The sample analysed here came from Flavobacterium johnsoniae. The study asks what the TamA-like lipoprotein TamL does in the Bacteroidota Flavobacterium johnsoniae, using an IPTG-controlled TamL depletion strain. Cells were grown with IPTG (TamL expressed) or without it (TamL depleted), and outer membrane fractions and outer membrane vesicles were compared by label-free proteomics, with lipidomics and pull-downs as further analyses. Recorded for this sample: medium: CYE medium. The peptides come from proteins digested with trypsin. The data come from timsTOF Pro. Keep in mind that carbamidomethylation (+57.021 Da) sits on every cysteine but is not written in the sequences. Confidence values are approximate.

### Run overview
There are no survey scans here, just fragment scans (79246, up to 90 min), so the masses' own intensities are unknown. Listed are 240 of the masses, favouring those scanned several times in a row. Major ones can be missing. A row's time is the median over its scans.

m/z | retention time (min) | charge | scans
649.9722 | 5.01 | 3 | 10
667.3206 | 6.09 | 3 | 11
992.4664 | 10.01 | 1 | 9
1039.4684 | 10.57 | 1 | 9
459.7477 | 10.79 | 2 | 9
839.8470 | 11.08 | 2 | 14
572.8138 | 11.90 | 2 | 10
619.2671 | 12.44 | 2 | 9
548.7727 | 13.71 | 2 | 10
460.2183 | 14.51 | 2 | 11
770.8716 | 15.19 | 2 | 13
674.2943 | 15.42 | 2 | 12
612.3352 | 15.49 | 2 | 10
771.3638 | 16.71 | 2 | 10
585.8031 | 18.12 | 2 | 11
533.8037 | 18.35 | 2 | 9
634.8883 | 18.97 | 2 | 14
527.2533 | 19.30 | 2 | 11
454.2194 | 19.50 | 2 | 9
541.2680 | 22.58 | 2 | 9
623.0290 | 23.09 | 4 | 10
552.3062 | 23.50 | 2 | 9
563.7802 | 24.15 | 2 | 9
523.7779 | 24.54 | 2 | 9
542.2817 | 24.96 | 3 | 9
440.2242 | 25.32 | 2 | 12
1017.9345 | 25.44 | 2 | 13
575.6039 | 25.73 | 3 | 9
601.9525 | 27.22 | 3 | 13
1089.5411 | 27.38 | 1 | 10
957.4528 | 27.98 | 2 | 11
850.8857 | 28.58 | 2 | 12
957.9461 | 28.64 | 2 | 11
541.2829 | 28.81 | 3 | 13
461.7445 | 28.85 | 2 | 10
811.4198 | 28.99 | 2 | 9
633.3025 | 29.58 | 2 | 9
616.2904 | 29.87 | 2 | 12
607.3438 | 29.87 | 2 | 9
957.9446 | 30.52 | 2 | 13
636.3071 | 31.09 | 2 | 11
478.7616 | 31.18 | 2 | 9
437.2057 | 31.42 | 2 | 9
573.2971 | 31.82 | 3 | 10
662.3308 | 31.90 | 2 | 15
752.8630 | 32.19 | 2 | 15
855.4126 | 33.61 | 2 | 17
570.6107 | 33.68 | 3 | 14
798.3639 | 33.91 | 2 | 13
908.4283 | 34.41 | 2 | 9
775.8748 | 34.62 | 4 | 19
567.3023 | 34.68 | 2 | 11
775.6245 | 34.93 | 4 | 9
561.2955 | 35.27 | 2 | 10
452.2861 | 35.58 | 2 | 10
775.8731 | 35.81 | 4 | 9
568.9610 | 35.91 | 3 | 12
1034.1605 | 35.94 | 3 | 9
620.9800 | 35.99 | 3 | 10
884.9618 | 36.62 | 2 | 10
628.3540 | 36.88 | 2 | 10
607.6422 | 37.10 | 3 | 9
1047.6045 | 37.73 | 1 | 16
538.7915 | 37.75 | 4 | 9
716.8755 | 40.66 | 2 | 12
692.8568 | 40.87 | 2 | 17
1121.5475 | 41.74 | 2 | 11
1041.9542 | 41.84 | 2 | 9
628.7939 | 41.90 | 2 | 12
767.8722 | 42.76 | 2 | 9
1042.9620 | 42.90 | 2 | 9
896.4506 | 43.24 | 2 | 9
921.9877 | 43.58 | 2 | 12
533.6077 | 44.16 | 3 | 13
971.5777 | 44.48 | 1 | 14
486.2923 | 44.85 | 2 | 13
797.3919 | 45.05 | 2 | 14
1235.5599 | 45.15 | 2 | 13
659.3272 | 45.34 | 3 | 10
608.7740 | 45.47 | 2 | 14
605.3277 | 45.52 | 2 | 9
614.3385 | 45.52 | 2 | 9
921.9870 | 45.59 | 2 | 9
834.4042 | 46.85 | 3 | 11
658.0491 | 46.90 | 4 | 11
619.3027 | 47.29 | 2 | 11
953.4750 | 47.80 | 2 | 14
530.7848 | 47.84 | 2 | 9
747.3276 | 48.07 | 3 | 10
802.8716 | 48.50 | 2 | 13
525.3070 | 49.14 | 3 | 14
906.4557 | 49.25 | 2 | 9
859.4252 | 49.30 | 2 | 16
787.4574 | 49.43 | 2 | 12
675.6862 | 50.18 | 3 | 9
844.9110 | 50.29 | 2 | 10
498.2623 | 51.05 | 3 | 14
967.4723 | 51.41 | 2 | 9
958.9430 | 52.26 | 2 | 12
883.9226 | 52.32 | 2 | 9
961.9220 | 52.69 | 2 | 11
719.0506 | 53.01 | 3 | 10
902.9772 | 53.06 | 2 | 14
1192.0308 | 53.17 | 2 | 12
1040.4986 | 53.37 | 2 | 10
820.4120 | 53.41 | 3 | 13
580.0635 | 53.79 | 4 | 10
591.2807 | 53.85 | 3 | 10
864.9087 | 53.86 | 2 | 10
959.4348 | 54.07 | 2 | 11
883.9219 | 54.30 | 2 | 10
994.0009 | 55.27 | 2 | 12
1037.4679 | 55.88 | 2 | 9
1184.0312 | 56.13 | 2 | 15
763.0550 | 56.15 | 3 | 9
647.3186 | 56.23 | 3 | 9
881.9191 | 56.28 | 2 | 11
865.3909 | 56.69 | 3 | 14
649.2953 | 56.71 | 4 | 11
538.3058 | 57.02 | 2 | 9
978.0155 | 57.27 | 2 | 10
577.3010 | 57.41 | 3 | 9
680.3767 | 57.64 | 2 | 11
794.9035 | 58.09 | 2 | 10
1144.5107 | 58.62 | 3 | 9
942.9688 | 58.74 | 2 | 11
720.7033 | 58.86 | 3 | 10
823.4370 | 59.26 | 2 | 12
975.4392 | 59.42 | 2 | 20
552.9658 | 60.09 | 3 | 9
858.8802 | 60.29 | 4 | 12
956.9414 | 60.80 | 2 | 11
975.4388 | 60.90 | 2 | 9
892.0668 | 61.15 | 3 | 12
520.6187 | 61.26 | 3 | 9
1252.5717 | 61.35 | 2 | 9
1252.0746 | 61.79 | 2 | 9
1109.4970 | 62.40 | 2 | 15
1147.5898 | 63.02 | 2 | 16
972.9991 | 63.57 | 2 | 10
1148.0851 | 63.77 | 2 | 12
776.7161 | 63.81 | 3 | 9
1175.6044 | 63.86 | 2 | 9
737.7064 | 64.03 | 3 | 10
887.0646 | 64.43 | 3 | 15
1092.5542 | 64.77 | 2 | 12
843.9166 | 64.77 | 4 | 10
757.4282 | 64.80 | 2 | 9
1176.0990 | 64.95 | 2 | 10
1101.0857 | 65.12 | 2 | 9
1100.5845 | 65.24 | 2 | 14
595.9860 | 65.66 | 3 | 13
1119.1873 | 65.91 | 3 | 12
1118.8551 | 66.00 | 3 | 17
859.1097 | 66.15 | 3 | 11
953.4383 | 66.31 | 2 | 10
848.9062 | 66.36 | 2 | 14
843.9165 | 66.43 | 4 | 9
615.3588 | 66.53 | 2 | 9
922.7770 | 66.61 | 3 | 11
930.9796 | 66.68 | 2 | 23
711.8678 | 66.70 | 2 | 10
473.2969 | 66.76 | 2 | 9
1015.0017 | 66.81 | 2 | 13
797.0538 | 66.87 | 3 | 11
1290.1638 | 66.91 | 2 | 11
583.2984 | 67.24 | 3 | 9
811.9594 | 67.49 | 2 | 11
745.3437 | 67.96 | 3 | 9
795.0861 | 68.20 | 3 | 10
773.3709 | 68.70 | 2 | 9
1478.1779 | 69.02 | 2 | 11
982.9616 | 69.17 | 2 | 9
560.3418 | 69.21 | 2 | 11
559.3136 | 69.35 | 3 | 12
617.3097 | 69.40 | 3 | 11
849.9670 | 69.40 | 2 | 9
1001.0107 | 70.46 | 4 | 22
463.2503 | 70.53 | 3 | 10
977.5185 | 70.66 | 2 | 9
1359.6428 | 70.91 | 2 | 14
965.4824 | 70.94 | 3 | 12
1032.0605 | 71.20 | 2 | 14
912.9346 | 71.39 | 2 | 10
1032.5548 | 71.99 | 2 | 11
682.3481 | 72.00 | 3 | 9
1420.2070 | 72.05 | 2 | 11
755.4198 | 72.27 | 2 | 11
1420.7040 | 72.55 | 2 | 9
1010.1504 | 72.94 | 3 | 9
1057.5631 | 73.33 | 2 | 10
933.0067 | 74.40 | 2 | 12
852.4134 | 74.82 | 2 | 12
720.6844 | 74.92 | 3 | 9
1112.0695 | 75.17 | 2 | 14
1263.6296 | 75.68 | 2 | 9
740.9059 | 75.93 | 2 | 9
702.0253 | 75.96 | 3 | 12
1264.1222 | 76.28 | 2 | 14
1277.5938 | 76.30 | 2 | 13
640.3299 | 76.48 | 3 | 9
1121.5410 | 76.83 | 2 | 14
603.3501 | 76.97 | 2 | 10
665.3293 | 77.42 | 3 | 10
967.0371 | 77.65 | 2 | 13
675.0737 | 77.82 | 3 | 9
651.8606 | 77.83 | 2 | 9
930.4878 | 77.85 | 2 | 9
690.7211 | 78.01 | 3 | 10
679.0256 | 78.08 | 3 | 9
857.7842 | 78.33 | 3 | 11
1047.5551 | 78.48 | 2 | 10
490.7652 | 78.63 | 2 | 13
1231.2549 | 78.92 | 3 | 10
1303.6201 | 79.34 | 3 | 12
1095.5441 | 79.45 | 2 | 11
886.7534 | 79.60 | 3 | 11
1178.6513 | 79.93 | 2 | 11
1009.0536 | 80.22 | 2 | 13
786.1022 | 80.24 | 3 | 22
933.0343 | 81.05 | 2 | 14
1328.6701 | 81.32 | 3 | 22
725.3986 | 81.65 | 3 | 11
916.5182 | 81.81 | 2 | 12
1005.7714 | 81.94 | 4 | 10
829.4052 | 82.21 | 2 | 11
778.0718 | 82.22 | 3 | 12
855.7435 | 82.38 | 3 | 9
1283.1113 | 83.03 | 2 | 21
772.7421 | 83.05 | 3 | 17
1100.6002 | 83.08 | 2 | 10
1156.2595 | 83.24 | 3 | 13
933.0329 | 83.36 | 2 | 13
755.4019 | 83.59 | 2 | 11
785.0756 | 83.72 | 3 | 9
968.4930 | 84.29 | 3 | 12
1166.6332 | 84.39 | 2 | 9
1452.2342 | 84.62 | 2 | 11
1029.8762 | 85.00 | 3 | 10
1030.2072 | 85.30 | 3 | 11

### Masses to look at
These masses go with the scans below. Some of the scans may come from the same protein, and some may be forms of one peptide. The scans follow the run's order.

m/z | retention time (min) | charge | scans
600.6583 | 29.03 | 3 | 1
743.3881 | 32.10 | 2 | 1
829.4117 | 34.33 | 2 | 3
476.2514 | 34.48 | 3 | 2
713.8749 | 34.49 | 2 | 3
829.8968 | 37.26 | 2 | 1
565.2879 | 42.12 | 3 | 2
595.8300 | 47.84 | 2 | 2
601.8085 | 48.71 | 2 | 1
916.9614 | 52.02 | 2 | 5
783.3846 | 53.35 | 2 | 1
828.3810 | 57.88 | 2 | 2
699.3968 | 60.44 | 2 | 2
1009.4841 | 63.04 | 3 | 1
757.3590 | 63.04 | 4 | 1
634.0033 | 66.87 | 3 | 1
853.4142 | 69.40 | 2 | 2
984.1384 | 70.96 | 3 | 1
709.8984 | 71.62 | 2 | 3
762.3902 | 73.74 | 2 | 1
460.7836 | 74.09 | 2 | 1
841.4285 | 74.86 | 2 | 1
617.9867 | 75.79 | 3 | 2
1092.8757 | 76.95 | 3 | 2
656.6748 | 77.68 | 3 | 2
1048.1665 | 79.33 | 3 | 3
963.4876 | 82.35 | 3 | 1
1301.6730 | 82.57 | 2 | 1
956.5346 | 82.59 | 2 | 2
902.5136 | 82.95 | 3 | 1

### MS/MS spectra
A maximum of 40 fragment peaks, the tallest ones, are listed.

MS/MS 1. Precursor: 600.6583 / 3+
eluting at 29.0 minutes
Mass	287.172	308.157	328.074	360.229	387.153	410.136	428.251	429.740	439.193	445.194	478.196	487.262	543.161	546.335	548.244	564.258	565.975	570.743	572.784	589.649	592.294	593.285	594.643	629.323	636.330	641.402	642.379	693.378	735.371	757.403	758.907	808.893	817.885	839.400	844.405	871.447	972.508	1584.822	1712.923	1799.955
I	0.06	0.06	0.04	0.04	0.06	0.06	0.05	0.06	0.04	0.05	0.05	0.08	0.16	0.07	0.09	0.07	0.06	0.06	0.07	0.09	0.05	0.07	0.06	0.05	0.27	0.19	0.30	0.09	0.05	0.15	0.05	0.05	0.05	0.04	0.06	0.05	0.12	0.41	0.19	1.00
Suggested sequence: SKAEIDAINSPKEEIR (0.90)
Explained peaks: p = 1799.955, y(14) = 1584.822, y(11)^2 = 636.330, y(15) = 1712.923, y(13)^2 = 757.403, y(8) = 972.508, p-H2O^3 = 594.643, b(3) = 287.172, y(7)^2 = 429.740

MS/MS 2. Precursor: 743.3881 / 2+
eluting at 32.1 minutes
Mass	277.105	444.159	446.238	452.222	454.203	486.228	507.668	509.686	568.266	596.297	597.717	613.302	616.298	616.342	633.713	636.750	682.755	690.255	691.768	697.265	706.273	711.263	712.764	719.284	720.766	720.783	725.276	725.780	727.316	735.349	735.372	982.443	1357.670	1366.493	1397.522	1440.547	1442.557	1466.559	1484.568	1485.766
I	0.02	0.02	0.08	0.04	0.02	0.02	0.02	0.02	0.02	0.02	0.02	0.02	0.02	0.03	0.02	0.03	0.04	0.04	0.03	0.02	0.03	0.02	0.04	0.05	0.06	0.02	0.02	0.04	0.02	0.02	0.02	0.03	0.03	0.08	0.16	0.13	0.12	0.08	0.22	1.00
Suggested sequence: KNQDVGLDGLPSSR (0.90)
Explained peaks: p = 1485.766, y(4) = 446.238, y(6) = 616.342, y(13) = 1357.670, y(12)-H2O^2 = 613.302, b(4) = 486.228, b(5)-NH3 = 568.266

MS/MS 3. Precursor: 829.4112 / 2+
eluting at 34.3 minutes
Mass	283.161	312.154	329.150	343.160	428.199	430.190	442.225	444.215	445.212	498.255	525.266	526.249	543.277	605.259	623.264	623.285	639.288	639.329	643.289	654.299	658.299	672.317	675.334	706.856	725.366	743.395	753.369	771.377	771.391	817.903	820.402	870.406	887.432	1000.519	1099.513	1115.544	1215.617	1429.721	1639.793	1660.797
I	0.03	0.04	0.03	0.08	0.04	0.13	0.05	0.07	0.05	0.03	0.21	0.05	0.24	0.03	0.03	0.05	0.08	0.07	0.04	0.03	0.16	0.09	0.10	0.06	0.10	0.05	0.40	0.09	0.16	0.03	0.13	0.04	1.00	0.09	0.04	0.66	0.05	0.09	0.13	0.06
Suggested sequence: EVTNVDLPNGGTTNAR (0.90)
Explained peaks: y(9) = 887.432, y(11) = 1115.544, b(7)-H2O = 753.369, b(5) = 543.277, b(5)-H2O = 525.266, b(7) = 771.391, b(6) = 658.299, p-H2O^2 = 820.402, y(14) = 1429.721, y(10) = 1000.519, b(4) = 444.215, a(7) = 743.395, b(5)-NH3 = 526.249, b(3)-H2O = 312.154, y(9)-NH3 = 870.406

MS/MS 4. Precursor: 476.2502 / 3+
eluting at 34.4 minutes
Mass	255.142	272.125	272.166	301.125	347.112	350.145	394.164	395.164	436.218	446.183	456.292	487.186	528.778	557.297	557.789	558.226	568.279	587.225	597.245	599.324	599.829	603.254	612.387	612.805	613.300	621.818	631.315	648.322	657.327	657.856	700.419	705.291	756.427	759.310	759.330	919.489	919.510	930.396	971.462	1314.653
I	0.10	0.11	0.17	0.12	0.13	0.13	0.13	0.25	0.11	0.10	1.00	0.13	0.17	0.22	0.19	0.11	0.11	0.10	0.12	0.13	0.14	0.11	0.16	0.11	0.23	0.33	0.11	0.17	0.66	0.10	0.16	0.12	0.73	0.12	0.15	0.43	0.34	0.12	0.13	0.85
Suggested sequence: LAEGHYGSGVAIPR (0.99)
Explained peaks: y(4) = 456.292, y(8) = 756.427, y(13)^2 = 657.327, y(9) = 919.510, y(12)^2 = 621.818, y(12)-NH3^2 = 613.300, y(11)^2 = 557.297, y(10)^2 = 528.778, y(13)-H2O^2 = 648.322, y(6) = 612.387, b(10) = 971.462, y(12)-H2O^2 = 612.805, y(2)-NH3 = 255.142

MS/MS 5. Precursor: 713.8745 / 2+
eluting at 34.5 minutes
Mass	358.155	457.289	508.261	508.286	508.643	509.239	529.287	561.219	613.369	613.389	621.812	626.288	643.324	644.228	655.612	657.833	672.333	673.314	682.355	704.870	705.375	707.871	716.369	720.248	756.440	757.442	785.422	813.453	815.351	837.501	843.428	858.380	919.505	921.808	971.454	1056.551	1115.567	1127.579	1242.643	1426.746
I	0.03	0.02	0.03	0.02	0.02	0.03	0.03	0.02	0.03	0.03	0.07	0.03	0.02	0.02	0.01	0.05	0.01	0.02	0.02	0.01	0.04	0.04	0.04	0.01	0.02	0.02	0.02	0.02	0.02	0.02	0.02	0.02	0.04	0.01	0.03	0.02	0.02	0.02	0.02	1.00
The same neutral mass as scan 4, at another charge and at about the same time. Shared peaks include that scan's b(10), y(8), y(9) and y(12)^2.
Suggested sequence: LAEGHYGSGVAIPR (0.90)
Explained peaks: p = 1426.746, y(12)^2 = 621.812, p-NH3^2 = 705.375, y(9) = 919.505, b(10) = 971.454, b(5) = 508.261, y(10) = 1056.551, y(8) = 756.440, y(12) = 1242.643, p-H2O^2 = 704.870

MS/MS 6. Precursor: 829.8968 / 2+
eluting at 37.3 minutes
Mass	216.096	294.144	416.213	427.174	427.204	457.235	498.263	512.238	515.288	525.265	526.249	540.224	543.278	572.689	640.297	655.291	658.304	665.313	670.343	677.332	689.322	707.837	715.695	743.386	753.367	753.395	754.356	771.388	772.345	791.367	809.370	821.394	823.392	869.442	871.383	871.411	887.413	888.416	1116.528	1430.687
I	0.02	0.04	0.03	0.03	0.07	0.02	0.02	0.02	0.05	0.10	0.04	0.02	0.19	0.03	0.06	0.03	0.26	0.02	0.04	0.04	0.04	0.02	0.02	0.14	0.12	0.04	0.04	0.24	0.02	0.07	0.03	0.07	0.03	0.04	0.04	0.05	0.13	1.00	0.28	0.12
Against scan 3, this peptide measures about 0.97 Da heavier. Recurring here: that scan's b(5), b(6) and b(7). Shifted by that mass: scan 3's y(9) to 888.416, y(11) to 1116.528, y(14) to 1430.687.
Suggested sequence: EVTNVDLPNGGTTN[Deamidated]AR (0.50) / EVTNVDLPN[Deamidated]GGTTNAR (0.25)
The site of the modification is ambiguous.
Explained peaks for the leading candidate: y(9) = 888.416, y(11) = 1116.528, b(6) = 658.304, b(7) = 771.388, b(5) = 543.278, y(14) = 1430.687, b(5)-H2O = 525.265, p-NH3^2 = 821.394, y(8) = 791.367, b(6)-H2O = 640.297, b(5)-NH3 = 526.249, b(7)-NH3 = 754.356, y(9)-NH3 = 871.383, internal TN = 216.096

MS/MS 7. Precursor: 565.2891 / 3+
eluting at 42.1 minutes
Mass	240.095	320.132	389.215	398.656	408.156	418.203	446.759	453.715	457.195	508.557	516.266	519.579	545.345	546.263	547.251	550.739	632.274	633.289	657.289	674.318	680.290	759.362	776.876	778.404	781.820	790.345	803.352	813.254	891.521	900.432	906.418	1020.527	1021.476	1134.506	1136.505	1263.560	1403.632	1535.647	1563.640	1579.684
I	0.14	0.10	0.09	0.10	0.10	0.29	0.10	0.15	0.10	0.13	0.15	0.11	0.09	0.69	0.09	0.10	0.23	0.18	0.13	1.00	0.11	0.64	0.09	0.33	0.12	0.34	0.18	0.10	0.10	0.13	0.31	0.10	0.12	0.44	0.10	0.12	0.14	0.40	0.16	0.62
Suggested sequence: KSTIGFGSLEQGANER (0.90)
Explained peaks: y(6) = 674.318, y(5) = 546.263, b(8) = 778.404, y(3) = 418.203, y(7) = 803.352, y(6)-NH3 = 657.289, b(10) = 1020.527

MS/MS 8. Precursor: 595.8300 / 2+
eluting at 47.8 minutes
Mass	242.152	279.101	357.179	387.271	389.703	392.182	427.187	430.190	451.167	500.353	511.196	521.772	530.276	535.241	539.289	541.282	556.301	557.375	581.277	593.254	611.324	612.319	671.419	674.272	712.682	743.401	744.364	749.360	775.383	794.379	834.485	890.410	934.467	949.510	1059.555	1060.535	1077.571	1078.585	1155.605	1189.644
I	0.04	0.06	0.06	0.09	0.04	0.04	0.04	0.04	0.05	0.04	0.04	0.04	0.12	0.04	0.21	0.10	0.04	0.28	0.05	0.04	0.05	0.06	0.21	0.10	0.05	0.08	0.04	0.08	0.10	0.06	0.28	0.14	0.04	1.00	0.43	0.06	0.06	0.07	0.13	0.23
Suggested sequence: IQDYNGIVIR (0.99)
Explained peaks: y(8) = 949.510, y(9)-H2O = 1059.555, y(5) = 557.375, y(7) = 834.485, y(6) = 671.419, y(9)^2 = 539.289, y(9)-H2O^2 = 530.276, b(6)-NH3 = 674.272, y(3) = 387.271, b(3) = 357.179, y(9)-NH3 = 1060.535, y(9) = 1077.571, y(4) = 500.353, b(2) = 242.152

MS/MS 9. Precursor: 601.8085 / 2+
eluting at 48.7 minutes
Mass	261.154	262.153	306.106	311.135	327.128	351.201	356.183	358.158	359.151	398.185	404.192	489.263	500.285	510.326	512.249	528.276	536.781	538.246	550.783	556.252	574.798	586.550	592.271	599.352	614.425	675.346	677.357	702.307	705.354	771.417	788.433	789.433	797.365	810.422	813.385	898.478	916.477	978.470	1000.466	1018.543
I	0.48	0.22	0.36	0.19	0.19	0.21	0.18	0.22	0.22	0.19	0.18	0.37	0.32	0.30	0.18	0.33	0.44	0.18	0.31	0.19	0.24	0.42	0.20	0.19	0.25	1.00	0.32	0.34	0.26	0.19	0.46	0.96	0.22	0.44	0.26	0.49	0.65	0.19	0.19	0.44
Suggested sequence: NATQLWLDNK (0.99)
Explained peaks: y(5) = 675.346, y(7) = 916.477, y(7)-H2O = 898.478, y(2) = 261.154, y(6) = 788.433, b(7)-NH3 = 810.422, y(4) = 489.263, b(5) = 528.276, y(3)-NH3 = 359.151, y(6)-NH3 = 771.417

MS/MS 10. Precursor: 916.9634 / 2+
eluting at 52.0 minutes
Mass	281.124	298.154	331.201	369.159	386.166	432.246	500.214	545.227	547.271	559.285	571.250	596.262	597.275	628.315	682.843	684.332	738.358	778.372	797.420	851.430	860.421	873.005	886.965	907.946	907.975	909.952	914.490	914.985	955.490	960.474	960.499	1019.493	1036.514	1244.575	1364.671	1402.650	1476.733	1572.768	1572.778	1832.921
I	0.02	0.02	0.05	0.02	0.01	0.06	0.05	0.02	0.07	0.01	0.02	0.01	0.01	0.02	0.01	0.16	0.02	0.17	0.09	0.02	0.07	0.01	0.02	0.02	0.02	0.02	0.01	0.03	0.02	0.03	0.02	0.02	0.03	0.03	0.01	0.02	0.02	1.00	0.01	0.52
Suggested sequence: LFPNSSNIYLHDTPSK (0.99)
Explained peaks: y(14) = 1572.768, p = 1832.921, y(14)-NH3^2 = 778.372, y(6) = 684.332, y(7) = 797.420, y(15)^2 = 860.421, y(5) = 547.271, y(4) = 432.246, y(3) = 331.201, internal PNSSN = 500.214, y(8) = 960.474, b(9) = 1036.514, p-H2O^2 = 907.946, b(9)-NH3 = 1019.493, y(13)^2 = 738.358, b(6)-H2O = 628.315, y(15)-H2O^2 = 851.430, internal PNSS = 386.166, b(5) = 559.285

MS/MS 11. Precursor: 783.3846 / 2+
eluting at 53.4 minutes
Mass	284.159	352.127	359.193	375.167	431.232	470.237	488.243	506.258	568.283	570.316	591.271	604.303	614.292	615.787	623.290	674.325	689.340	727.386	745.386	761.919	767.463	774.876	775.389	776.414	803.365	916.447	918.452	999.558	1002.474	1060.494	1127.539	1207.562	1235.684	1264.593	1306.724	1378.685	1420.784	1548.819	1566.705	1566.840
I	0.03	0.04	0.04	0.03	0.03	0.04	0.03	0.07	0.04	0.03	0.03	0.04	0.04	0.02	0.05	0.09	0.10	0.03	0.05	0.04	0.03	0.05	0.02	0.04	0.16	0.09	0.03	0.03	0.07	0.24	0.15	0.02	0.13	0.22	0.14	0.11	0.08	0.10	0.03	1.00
Suggested sequence: STIGFGSLEQGANER (0.99)
Explained peaks: y(10) = 1060.494, y(12) = 1264.593, y(7) = 803.365, y(13)^2 = 689.340, y(6) = 674.325, y(8) = 916.447, b(10)-H2O = 1002.474, b(5) = 506.258, p-NH3^2 = 774.876, b(8)-H2O = 745.386, b(4) = 359.193, b(5)-H2O = 488.243, b(3)-H2O = 284.159, y(11) = 1207.562
Probable second peptide in the scan: RPIDGLIAYHVANQ, charge 2, m/z 783.92; its peaks: y(5) = 568.283, b(9) = 999.558, b(11) = 1235.684, b(12) = 1306.724

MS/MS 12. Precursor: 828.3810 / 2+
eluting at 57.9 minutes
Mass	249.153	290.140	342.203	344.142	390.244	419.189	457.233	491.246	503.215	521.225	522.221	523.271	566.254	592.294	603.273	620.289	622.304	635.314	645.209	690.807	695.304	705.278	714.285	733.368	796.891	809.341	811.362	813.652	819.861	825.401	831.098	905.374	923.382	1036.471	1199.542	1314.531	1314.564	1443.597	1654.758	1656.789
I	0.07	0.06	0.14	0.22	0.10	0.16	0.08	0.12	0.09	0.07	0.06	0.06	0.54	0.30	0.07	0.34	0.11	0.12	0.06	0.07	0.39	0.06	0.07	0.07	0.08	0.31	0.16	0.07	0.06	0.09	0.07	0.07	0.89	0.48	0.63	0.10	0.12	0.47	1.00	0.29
Suggested sequence: IVEDYLNNEFEDR (0.99)
Explained peaks: y(7) = 923.382, y(9) = 1199.542, y(4) = 566.254, y(8) = 1036.471, y(11) = 1443.597, y(5) = 695.304, b(5) = 620.289, y(6) = 809.341, a(5) = 592.294, y(3) = 419.189, b(3) = 342.203, y(10) = 1314.564, b(4) = 457.233, b(6) = 733.368, internal EDYL = 521.225, y(7)-H2O = 905.374, p-NH3^2 = 819.861

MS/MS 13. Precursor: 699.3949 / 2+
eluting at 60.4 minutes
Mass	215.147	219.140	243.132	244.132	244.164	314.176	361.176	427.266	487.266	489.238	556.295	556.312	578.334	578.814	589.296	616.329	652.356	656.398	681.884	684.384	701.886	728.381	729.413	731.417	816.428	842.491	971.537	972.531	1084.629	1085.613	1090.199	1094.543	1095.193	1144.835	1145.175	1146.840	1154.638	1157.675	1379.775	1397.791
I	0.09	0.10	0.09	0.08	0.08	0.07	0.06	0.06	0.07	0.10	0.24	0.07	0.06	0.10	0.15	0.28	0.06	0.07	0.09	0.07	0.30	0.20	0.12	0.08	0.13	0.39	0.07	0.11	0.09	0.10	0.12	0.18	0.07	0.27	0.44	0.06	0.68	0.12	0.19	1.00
Suggested sequence: ELAIEILKEDPK (0.99)
Explained peaks: p = 1397.791, b(10) = 1154.638, y(7) = 842.491, y(5) = 616.329, b(5) = 556.295, y(6) = 729.413, b(2) = 243.132, y(9) = 1084.629, y(2) = 244.164, y(8) = 971.537, b(3) = 314.176, y(10)^2 = 578.334

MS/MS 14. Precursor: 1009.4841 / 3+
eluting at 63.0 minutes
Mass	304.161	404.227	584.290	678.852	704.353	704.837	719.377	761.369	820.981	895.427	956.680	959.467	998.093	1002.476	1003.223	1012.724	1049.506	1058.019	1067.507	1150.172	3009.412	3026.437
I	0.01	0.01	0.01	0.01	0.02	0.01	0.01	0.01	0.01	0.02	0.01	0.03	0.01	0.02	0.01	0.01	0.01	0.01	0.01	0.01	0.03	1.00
Suggested sequence: APEQKPHVYDIENFTFSQSYNQVER (0.60)
Explained peaks: p = 3026.437, y(7) = 895.427, b(17)^2 = 1002.476, b(12)^2 = 704.353, y(2) = 304.161, b(13)^2 = 761.369

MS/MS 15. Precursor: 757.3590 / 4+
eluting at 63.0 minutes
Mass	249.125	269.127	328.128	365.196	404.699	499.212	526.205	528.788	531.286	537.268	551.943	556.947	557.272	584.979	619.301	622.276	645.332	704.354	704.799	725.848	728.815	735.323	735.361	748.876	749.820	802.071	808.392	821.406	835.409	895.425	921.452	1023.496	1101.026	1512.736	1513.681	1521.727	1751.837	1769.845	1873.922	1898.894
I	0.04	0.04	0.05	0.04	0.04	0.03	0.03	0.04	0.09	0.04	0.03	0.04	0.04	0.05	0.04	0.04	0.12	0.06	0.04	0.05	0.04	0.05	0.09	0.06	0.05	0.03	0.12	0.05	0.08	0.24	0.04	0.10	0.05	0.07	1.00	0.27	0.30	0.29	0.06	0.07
Suggested sequence: APEQKPHVYDIENFTFSQSYNQVER (0.90)
Explained peaks: b(15)-H2O = 1751.837, b(15) = 1769.845, b(13) = 1521.727, y(7) = 895.425, y(6) = 808.392, y(5) = 645.332, y(8) = 1023.496, y(4) = 531.286, b(16)-H2O = 1898.894, b(12)^2 = 704.354, b(19)-H2O^2 = 1101.026, internal FT = 249.125, y(6)^2 = 404.699, b(14)^3 = 556.947, b(5)-NH3 = 537.268

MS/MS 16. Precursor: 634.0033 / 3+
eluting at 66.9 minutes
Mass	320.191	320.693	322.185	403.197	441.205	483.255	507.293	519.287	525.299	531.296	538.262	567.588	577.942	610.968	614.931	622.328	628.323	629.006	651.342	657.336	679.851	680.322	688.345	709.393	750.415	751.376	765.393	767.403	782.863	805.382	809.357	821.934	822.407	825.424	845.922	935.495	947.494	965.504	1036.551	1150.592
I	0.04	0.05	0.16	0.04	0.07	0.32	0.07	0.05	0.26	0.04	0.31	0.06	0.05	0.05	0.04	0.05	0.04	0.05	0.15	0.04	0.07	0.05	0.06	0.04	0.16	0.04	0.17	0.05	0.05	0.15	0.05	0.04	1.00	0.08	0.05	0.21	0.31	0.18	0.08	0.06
Suggested sequence: IPVSQPQNTIGNITDFR (0.99)
Explained peaks: y(7) = 822.407, y(4) = 538.262, b(9)-H2O = 947.494, b(5) = 525.299, y(8) = 935.495, b(9) = 965.504, y(6) = 765.393, b(7) = 750.415, y(2) = 322.185, y(5) = 651.342, y(7)-NH3 = 805.382, y(9) = 1036.551, b(5)-H2O = 507.293, y(12)-NH3^2 = 679.851, y(12)^2 = 688.345, y(10) = 1150.592, p-NH3^3 = 628.323, y(7)-NH3^2 = 403.197

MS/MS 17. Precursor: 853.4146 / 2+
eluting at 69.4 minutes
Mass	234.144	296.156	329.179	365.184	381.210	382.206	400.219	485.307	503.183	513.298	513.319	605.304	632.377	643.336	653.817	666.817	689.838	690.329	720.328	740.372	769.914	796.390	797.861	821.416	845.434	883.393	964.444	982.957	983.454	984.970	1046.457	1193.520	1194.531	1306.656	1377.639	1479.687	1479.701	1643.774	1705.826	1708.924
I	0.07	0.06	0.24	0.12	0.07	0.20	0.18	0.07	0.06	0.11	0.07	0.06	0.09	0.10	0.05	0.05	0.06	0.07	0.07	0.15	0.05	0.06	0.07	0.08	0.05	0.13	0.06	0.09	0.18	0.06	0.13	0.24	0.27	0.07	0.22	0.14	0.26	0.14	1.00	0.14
Suggested sequence: NLTAIFYYDHSFSK (0.99)
Explained peaks: p = 1705.826, y(9) isotope = 1194.531, b(3) = 329.179, y(9) = 1193.520, y(11) = 1377.639, b(4)-H2O = 382.206, b(4) = 400.219, y(8) = 1046.457, y(7) = 883.393, b(5) = 513.298, b(6)-NH3 = 643.336, y(3) = 381.210, y(6) = 720.328, y(2) = 234.144, a(5) = 485.307, y(5) = 605.304, y(13)^2 = 796.390, internal YDHS = 503.183, y(10)^2 = 653.817

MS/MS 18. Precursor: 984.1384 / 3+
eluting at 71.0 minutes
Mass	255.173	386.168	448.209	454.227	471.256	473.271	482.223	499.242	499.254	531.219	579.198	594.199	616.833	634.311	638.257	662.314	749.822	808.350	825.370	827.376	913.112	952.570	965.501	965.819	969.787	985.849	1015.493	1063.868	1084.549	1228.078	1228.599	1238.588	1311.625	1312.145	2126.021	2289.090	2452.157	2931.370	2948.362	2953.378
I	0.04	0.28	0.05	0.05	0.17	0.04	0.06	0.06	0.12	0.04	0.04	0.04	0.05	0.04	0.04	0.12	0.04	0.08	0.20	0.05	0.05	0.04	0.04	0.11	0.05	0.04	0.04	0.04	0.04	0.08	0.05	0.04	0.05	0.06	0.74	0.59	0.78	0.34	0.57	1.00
Suggested sequence: DVNGIYYPDNDPDLEGGDGDGKLTLGIK (0.60)
Explained peaks: y(23) = 2452.157, y(21) = 2126.021, y(22) = 2289.090, b(4) = 386.168, b(7) = 825.370, a(5) = 471.256, b(5) = 499.254, b(6) = 662.314, b(7)-NH3 = 808.350, b(5)-NH3 = 482.223, y(25)^2 = 1311.625

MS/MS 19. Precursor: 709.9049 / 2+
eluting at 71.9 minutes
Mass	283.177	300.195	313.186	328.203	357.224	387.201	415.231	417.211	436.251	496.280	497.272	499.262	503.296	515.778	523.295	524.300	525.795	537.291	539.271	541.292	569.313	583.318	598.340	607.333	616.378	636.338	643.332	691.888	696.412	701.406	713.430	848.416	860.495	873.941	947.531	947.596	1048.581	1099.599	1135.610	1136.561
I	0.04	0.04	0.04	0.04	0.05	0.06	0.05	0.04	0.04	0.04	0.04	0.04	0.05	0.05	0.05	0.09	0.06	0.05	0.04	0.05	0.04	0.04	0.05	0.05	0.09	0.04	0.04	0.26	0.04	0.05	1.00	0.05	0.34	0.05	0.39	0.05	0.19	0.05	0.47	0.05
Suggested sequence: AVISTSFPLTNIR (0.99)
Explained peaks: y(6) = 713.430, y(10) = 1135.610, y(8) = 947.531, y(7) = 860.495, y(9) = 1048.581, y(5) = 616.378, y(4) = 503.296, y(6)^2 = 357.224, b(6)-H2O = 541.292, internal VIS = 300.195, y(6)-NH3 = 696.412

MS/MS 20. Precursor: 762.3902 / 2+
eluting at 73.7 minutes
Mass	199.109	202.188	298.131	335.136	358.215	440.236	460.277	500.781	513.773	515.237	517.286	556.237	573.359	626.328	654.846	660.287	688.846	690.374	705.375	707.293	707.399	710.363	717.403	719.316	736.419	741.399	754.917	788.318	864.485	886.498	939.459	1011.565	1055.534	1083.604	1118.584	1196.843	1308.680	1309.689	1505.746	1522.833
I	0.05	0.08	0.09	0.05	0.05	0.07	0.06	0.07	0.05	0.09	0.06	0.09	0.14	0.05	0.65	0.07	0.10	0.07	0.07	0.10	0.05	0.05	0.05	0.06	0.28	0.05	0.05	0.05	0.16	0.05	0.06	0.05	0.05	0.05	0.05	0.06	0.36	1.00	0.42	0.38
Suggested sequence: NTPEAFQYLLEAK (0.99)
Explained peaks: y(11)^2 = 654.846, y(11) = 1308.680, y(6) = 736.419, y(7) = 864.485, y(5) = 573.359, y(12)^2 = 705.375, b(6) = 660.287, y(4) = 460.277, y(8) = 1011.565

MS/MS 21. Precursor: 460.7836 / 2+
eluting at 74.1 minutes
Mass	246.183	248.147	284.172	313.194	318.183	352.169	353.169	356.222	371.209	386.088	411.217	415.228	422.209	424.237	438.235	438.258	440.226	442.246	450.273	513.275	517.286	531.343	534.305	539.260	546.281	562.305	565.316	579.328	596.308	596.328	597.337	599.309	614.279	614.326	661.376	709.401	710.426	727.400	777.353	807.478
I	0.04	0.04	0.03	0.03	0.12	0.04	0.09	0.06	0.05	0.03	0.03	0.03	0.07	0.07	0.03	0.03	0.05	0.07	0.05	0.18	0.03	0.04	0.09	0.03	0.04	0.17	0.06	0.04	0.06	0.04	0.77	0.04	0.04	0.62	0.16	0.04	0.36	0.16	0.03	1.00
Suggested sequence: IPIFGFVK (0.99)
Explained peaks: y(7) = 807.478, y(5) = 597.337, y(6) = 710.426, internal PIFGF = 562.305, internal PIFGFV = 661.376, internal IFG = 318.183, y(4) = 450.273, y(2) = 246.183, internal FGF = 352.169

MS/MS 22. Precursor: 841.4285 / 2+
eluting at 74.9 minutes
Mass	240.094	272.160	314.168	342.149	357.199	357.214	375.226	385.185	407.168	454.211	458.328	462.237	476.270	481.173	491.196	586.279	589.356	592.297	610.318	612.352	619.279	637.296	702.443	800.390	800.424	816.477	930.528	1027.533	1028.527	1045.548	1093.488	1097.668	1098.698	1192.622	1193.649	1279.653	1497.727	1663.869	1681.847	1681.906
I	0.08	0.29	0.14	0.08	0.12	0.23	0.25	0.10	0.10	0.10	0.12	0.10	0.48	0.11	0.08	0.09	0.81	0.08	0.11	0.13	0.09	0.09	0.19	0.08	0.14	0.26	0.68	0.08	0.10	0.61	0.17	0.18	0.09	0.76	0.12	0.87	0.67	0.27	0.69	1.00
Suggested sequence: ALSMSFDNNLLTEVK (0.99)
Explained peaks: y(11) = 1279.653, y(5) = 589.356, y(10) = 1192.622, p = 1681.847, y(8) = 930.528, y(13) = 1497.727, y(9) = 1045.548, y(4) = 476.270, b(3) = 272.160, y(7) = 816.477, y(3) = 375.226, y(3)-H2O = 357.214, y(6) = 702.443, b(10) = 1093.488, internal MSFD = 481.173, y(9)-NH3 = 1028.527, b(4)-H2O = 385.185, b(6) = 637.296, b(6)-H2O = 619.279, y(9)-H2O = 1027.533

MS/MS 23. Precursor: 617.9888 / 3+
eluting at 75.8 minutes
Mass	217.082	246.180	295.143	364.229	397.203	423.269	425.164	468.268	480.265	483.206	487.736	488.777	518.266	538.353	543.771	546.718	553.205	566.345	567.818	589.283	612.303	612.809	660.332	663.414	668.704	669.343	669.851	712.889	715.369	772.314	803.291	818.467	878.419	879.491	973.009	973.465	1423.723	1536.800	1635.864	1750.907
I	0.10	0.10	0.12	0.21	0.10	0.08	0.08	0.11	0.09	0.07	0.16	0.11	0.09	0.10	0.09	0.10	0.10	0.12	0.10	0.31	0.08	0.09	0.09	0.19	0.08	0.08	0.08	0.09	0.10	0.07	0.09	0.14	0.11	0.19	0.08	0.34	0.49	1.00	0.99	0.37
Suggested sequence: TDVLSLHLPWTPETDK (0.99)
Explained peaks: y(13) = 1536.800, y(14) = 1635.864, y(12) = 1423.723, y(15) = 1750.907, y(8) = 973.465, y(5) = 589.283, b(8) = 879.491, y(5)^2 = 295.143, b(9)^2 = 488.777, b(2) = 217.082, y(10)^2 isotope = 612.809, y(11)-NH3^2 = 660.332, y(9)^2 = 543.771, y(10)^2 = 612.303

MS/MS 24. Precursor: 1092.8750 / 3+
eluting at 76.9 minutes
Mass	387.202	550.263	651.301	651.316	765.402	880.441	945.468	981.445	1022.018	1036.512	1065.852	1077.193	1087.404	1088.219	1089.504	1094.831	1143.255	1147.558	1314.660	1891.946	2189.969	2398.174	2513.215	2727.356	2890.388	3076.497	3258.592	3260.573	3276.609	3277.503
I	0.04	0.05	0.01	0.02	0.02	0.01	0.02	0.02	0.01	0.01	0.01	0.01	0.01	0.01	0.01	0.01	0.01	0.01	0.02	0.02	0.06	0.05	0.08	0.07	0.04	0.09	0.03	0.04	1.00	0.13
Suggested sequence: LSWYTIDPVFYSSKPSGISNDDLSLNTTR (0.90)
Explained peaks: p = 3276.609, y(27) = 3076.497, y(23) = 2513.215, y(25) = 2727.356, y(22) = 2398.174, b(4) = 550.263, b(3) = 387.202, y(26) = 2890.388, b(5) = 651.316, y(18) = 1891.946

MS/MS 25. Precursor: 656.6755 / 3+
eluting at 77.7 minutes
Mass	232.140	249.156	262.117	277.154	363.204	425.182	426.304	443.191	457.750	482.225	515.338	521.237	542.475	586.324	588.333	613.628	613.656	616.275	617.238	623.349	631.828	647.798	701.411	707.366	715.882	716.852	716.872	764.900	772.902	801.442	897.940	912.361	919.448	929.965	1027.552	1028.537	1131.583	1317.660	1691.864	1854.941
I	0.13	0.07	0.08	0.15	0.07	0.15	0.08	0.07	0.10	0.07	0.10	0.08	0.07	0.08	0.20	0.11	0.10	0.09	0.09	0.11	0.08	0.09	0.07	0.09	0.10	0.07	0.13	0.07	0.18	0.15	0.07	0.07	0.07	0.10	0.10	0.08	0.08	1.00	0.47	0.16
Suggested sequence: IYFNLGEISEDVLKDGR (0.90)
Explained peaks: y(12) = 1317.660, y(15) = 1691.864, y(14)^2 = 772.902, y(16) = 1854.941, b(2) = 277.154, internal YFN = 425.182, y(2) = 232.140, y(13)^2 = 715.882, y(13)-NH3^2 = 707.366, y(10) = 1131.583, b(4)-NH3 = 521.237, internal FN = 262.117, y(16)-NH3^2 = 919.448, a(2) = 249.156

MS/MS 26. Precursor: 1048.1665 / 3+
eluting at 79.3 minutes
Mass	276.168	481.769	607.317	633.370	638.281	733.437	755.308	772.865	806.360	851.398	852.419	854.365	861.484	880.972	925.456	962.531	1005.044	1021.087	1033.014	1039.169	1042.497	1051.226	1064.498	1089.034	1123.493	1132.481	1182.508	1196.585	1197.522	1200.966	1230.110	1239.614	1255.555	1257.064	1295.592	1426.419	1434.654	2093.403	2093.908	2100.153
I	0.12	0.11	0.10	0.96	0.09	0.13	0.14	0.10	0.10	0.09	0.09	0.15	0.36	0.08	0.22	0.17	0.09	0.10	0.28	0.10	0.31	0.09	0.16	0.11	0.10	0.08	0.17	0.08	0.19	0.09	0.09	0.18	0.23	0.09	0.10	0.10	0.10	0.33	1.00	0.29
Suggested sequence: STYGQESVNNTIFGFNGNYSTEVPFLTR (0.60)
Explained peaks: b(19) = 2093.908, y(5) = 633.370, y(7) = 861.484, p-NH3^3 = 1042.497, y(8) = 962.531, y(2) = 276.168, y(8)^2 = 481.769, y(19)^2 = 1089.034, y(22)-H2O^2 = 1230.110

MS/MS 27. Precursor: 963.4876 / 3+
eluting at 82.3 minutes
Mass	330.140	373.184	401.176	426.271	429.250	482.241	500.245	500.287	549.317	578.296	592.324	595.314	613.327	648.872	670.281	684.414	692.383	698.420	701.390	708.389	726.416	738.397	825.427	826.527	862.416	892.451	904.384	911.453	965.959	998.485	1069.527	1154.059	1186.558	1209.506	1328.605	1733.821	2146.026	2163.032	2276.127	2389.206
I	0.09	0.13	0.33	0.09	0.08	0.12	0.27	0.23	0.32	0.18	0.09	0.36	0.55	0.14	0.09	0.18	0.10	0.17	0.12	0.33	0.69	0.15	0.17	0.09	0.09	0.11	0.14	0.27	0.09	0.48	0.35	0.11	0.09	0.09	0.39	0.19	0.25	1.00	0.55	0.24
Suggested sequence: SNQAVLLPAFLAAYTGSDASSSSTNIFR (0.90)
Explained peaks: y(21) = 2163.032, b(7) = 726.416, b(6) = 613.327, y(22) = 2276.127, y(9) = 998.485, y(13) = 1328.605, b(6)-H2O = 595.314, y(10) = 1069.527, b(4) = 401.176, y(4) = 549.317, b(5) = 500.245, y(8) = 911.453, y(21)-NH3 = 2146.026, y(23) = 2389.206, internal PAFLA = 500.287, a(7) = 698.420, a(4) = 373.184, b(5)-H2O = 482.241, b(3) = 330.140, internal LPAF = 429.250

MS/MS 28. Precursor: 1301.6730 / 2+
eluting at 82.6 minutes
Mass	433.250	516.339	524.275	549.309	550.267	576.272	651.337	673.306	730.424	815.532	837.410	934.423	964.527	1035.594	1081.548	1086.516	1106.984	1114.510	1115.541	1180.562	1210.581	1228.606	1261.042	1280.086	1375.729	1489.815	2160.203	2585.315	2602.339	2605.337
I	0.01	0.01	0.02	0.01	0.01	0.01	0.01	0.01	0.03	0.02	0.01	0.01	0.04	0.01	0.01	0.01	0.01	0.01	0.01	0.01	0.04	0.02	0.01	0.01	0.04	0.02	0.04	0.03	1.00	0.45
Suggested sequence: LLSDFNFNYLPSNISFNTNILR (0.60)
Explained peaks: p = 2602.339, y(12) = 1375.729, y(8) = 964.527, b(10)-NH3 = 1210.581, y(6) = 730.424, a(9) = 1086.516, b(9) = 1114.510, b(6)-NH3 = 673.306, b(7) = 837.410, b(8)-NH3 = 934.423

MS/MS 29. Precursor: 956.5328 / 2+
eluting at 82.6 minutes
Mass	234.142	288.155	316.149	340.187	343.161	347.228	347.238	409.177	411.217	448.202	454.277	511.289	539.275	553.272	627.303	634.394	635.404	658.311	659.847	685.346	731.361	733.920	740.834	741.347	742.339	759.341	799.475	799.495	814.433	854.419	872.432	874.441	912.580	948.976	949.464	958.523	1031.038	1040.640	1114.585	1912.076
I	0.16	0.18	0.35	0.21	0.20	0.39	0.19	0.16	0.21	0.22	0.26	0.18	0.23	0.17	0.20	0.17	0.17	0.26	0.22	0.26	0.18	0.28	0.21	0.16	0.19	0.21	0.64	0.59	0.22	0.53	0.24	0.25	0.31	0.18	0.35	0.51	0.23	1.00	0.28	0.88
Suggested sequence: DSILNDTIQLPEIIISK (0.99)
Explained peaks: y(9) = 1040.640, y(7) = 799.495, b(8)-H2O = 854.419, y(3) = 347.228, b(3) = 316.149, y(8) = 912.580, y(13)-NH3^2 = 733.920, b(6) = 658.311, b(8) = 872.432, b(4)-H2O = 411.217, internal LPE = 340.187, b(7) = 759.341, internal LND = 343.161, b(7)-NH3 = 742.339, a(3) = 288.155, b(7)-H2O = 741.347, y(2) = 234.142

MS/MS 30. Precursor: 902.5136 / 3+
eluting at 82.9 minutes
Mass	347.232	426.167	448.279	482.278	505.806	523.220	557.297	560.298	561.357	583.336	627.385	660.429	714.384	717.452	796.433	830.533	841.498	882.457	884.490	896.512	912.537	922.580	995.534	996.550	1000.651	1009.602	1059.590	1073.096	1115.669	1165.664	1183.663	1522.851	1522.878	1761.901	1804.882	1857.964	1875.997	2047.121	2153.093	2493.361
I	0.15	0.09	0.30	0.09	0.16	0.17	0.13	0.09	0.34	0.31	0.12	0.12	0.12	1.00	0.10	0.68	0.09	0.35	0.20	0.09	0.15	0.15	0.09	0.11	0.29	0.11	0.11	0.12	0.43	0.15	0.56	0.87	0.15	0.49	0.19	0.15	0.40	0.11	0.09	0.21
Suggested sequence: IVNTAKPVVSSSPFYDGLIGVLTSIK (0.99)
Explained peaks: y(7) = 717.452, y(14) = 1522.851, y(8) = 830.533, b(12) = 1183.663, y(11) = 1115.669, b(18) = 1875.997, y(5) = 561.357, b(12)-H2O^2 = 583.336, y(4) = 448.279, y(10) = 1000.651, y(24) = 2493.361, internal PFYD = 523.220, b(12)-H2O = 1165.664, b(18)-H2O = 1857.964, y(3) = 347.232, b(9) = 922.580, internal PVVSSS = 557.297, b(21)^2 = 1073.096, b(6) = 627.385, y(6) = 660.429, b(14)^2 = 714.384, b(10) = 1009.602, y(15)-H2O^2 = 796.433, p-H2O^3 = 896.512, internal FYD = 426.167

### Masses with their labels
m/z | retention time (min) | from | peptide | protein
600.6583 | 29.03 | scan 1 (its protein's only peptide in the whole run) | SKAEIDAINSPKEEIR | DUF4920 domain-containing protein (A5FJE9) (rests on one peptide)
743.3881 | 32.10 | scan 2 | KNQDVGLDGLPSSR | Protein involved in gliding motility SprA (A0A1M5G5I4)
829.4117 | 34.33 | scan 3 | EVTNVDLPNGGTTNAR | Protein involved in gliding motility SprA (A0A1M5G5I4)
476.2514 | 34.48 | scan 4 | LAEGHYGSGVAIPR | Protein involved in gliding motility SprA (A0A1M5G5I4)
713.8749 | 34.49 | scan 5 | LAEGHYGSGVAIPR | Protein involved in gliding motility SprA (A0A1M5G5I4)
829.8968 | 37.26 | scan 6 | EVTNVDLPNGGTTN[Deamidated]AR (uncertain) | Protein involved in gliding motility SprA (A0A1M5G5I4), if the peptide is right
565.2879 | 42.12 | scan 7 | KSTIGFGSLEQGANER | Protein involved in gliding motility SprA (A0A1M5G5I4)
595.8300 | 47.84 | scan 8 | IQDYNGIVIR | D-3-phosphoglycerate dehydrogenase (A0A1M5R7Q5)
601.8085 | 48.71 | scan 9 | NATQLWLDNK | Murein L,D-transpeptidase YcbB/YkuD (A0A1M5JI62)
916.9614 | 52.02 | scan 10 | LFPNSSNIYLHDTPSK | Murein L,D-transpeptidase YcbB/YkuD (A0A1M5JI62)
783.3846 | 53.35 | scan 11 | STIGFGSLEQGANER | Protein involved in gliding motility SprA (A0A1M5G5I4)
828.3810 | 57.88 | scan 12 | IVEDYLNNEFEDR | DUF4294 domain-containing protein (A0A1M5VXC2)
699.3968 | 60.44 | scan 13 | ELAIEILKEDPK | Murein L,D-transpeptidase YcbB/YkuD (A0A1M5JI62)
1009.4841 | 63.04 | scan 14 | APEQKPHVYDIENFTFSQSYNQVER (uncertain) | Protein involved in gliding motility SprA (A0A1M5G5I4), if the peptide is right
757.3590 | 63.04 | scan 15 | APEQKPHVYDIENFTFSQSYNQVER | Protein involved in gliding motility SprA (A0A1M5G5I4)
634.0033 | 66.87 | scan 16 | IPVSQPQNTIGNITDFR | Protein involved in gliding motility SprA (A0A1M5G5I4)
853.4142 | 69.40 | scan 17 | NLTAIFYYDHSFSK | Protein involved in gliding motility SprA (A0A1M5G5I4)
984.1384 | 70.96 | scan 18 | DVNGIYYPDNDPDLEGGDGDGKLTLGIK (uncertain) | Protein involved in gliding motility SprA (A0A1M5G5I4), if the peptide is right
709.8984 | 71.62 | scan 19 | AVISTSFPLTNIR | Protein involved in gliding motility SprA (A0A1M5G5I4)
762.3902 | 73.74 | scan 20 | NTPEAFQYLLEAK | D-3-phosphoglycerate dehydrogenase (A0A1M5R7Q5)
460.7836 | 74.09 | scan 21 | IPIFGFVK | Protein involved in gliding motility SprA (A0A1M5G5I4)
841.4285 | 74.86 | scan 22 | ALSMSFDNNLLTEVK | Protein involved in gliding motility SprA (A0A1M5G5I4)
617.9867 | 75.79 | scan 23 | TDVLSLHLPWTPETDK | D-3-phosphoglycerate dehydrogenase (A0A1M5R7Q5)
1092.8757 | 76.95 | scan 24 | LSWYTIDPVFYSSKPSGISNDDLSLNTTR | Protein involved in gliding motility SprA (A0A1M5G5I4)
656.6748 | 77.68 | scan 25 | IYFNLGEISEDVLKDGR | Protein involved in gliding motility SprA (A0A1M5G5I4)
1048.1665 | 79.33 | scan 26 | STYGQESVNNTIFGFNGNYSTEVPFLTR (uncertain) | Protein involved in gliding motility SprA (A0A1M5G5I4), if the peptide is right
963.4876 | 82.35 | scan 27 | SNQAVLLPAFLAAYTGSDASSSSTNIFR | Protein involved in gliding motility SprA (A0A1M5G5I4)
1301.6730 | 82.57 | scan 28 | LLSDFNFNYLPSNISFNTNILR (uncertain) | Protein involved in gliding motility SprA (A0A1M5G5I4), if the peptide is right
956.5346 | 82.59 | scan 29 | DSILNDTIQLPEIIISK | DUF4294 domain-containing protein (A0A1M5VXC2)
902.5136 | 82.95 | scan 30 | IVNTAKPVVSSSPFYDGLIGVLTSIK | Protein involved in gliding motility SprA (A0A1M5G5I4)

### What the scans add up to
- Scans 2, 3, 4, 5, 7, 11, 15, 16, 17, 19, 21, 22, 24, 25, 27 and 30: 15 peptides of Protein involved in gliding motility SprA (SAMN05444388_101261, A0A1M5G5I4). These scans cover residues 908-936, 1029-1045, 1086-1099, 1197-1212, 1218-1234, 1541-1556, 1647-1671, 1834-1841, 1921-1946, 2101-2114, 2146-2173, 2274-2288 and 2366-2392 of its 2403 residues. Scans 6, 14, 18, 26 and 28 may belong here too.
- Scans 8, 20 and 23: 3 peptides of D-3-phosphoglycerate dehydrogenase (SAMN05444388_10830, A0A1M5R7Q5). These scans cover residues 41-50, 193-208 and 270-282 of its 314 residues.
- Scans 9, 10 and 13: 3 peptides of Murein L,D-transpeptidase YcbB/YkuD (SAMN05444388_102545, A0A1M5JI62). These scans cover residues 72-81, 414-429 and 451-462 of its 523 residues.
- Scans 12 and 29: 2 peptides of DUF4294 domain-containing protein (SAMN05444388_1212, A0A1M5VXC2). These scans cover residues 37-53 and 108-120 of its 227 residues.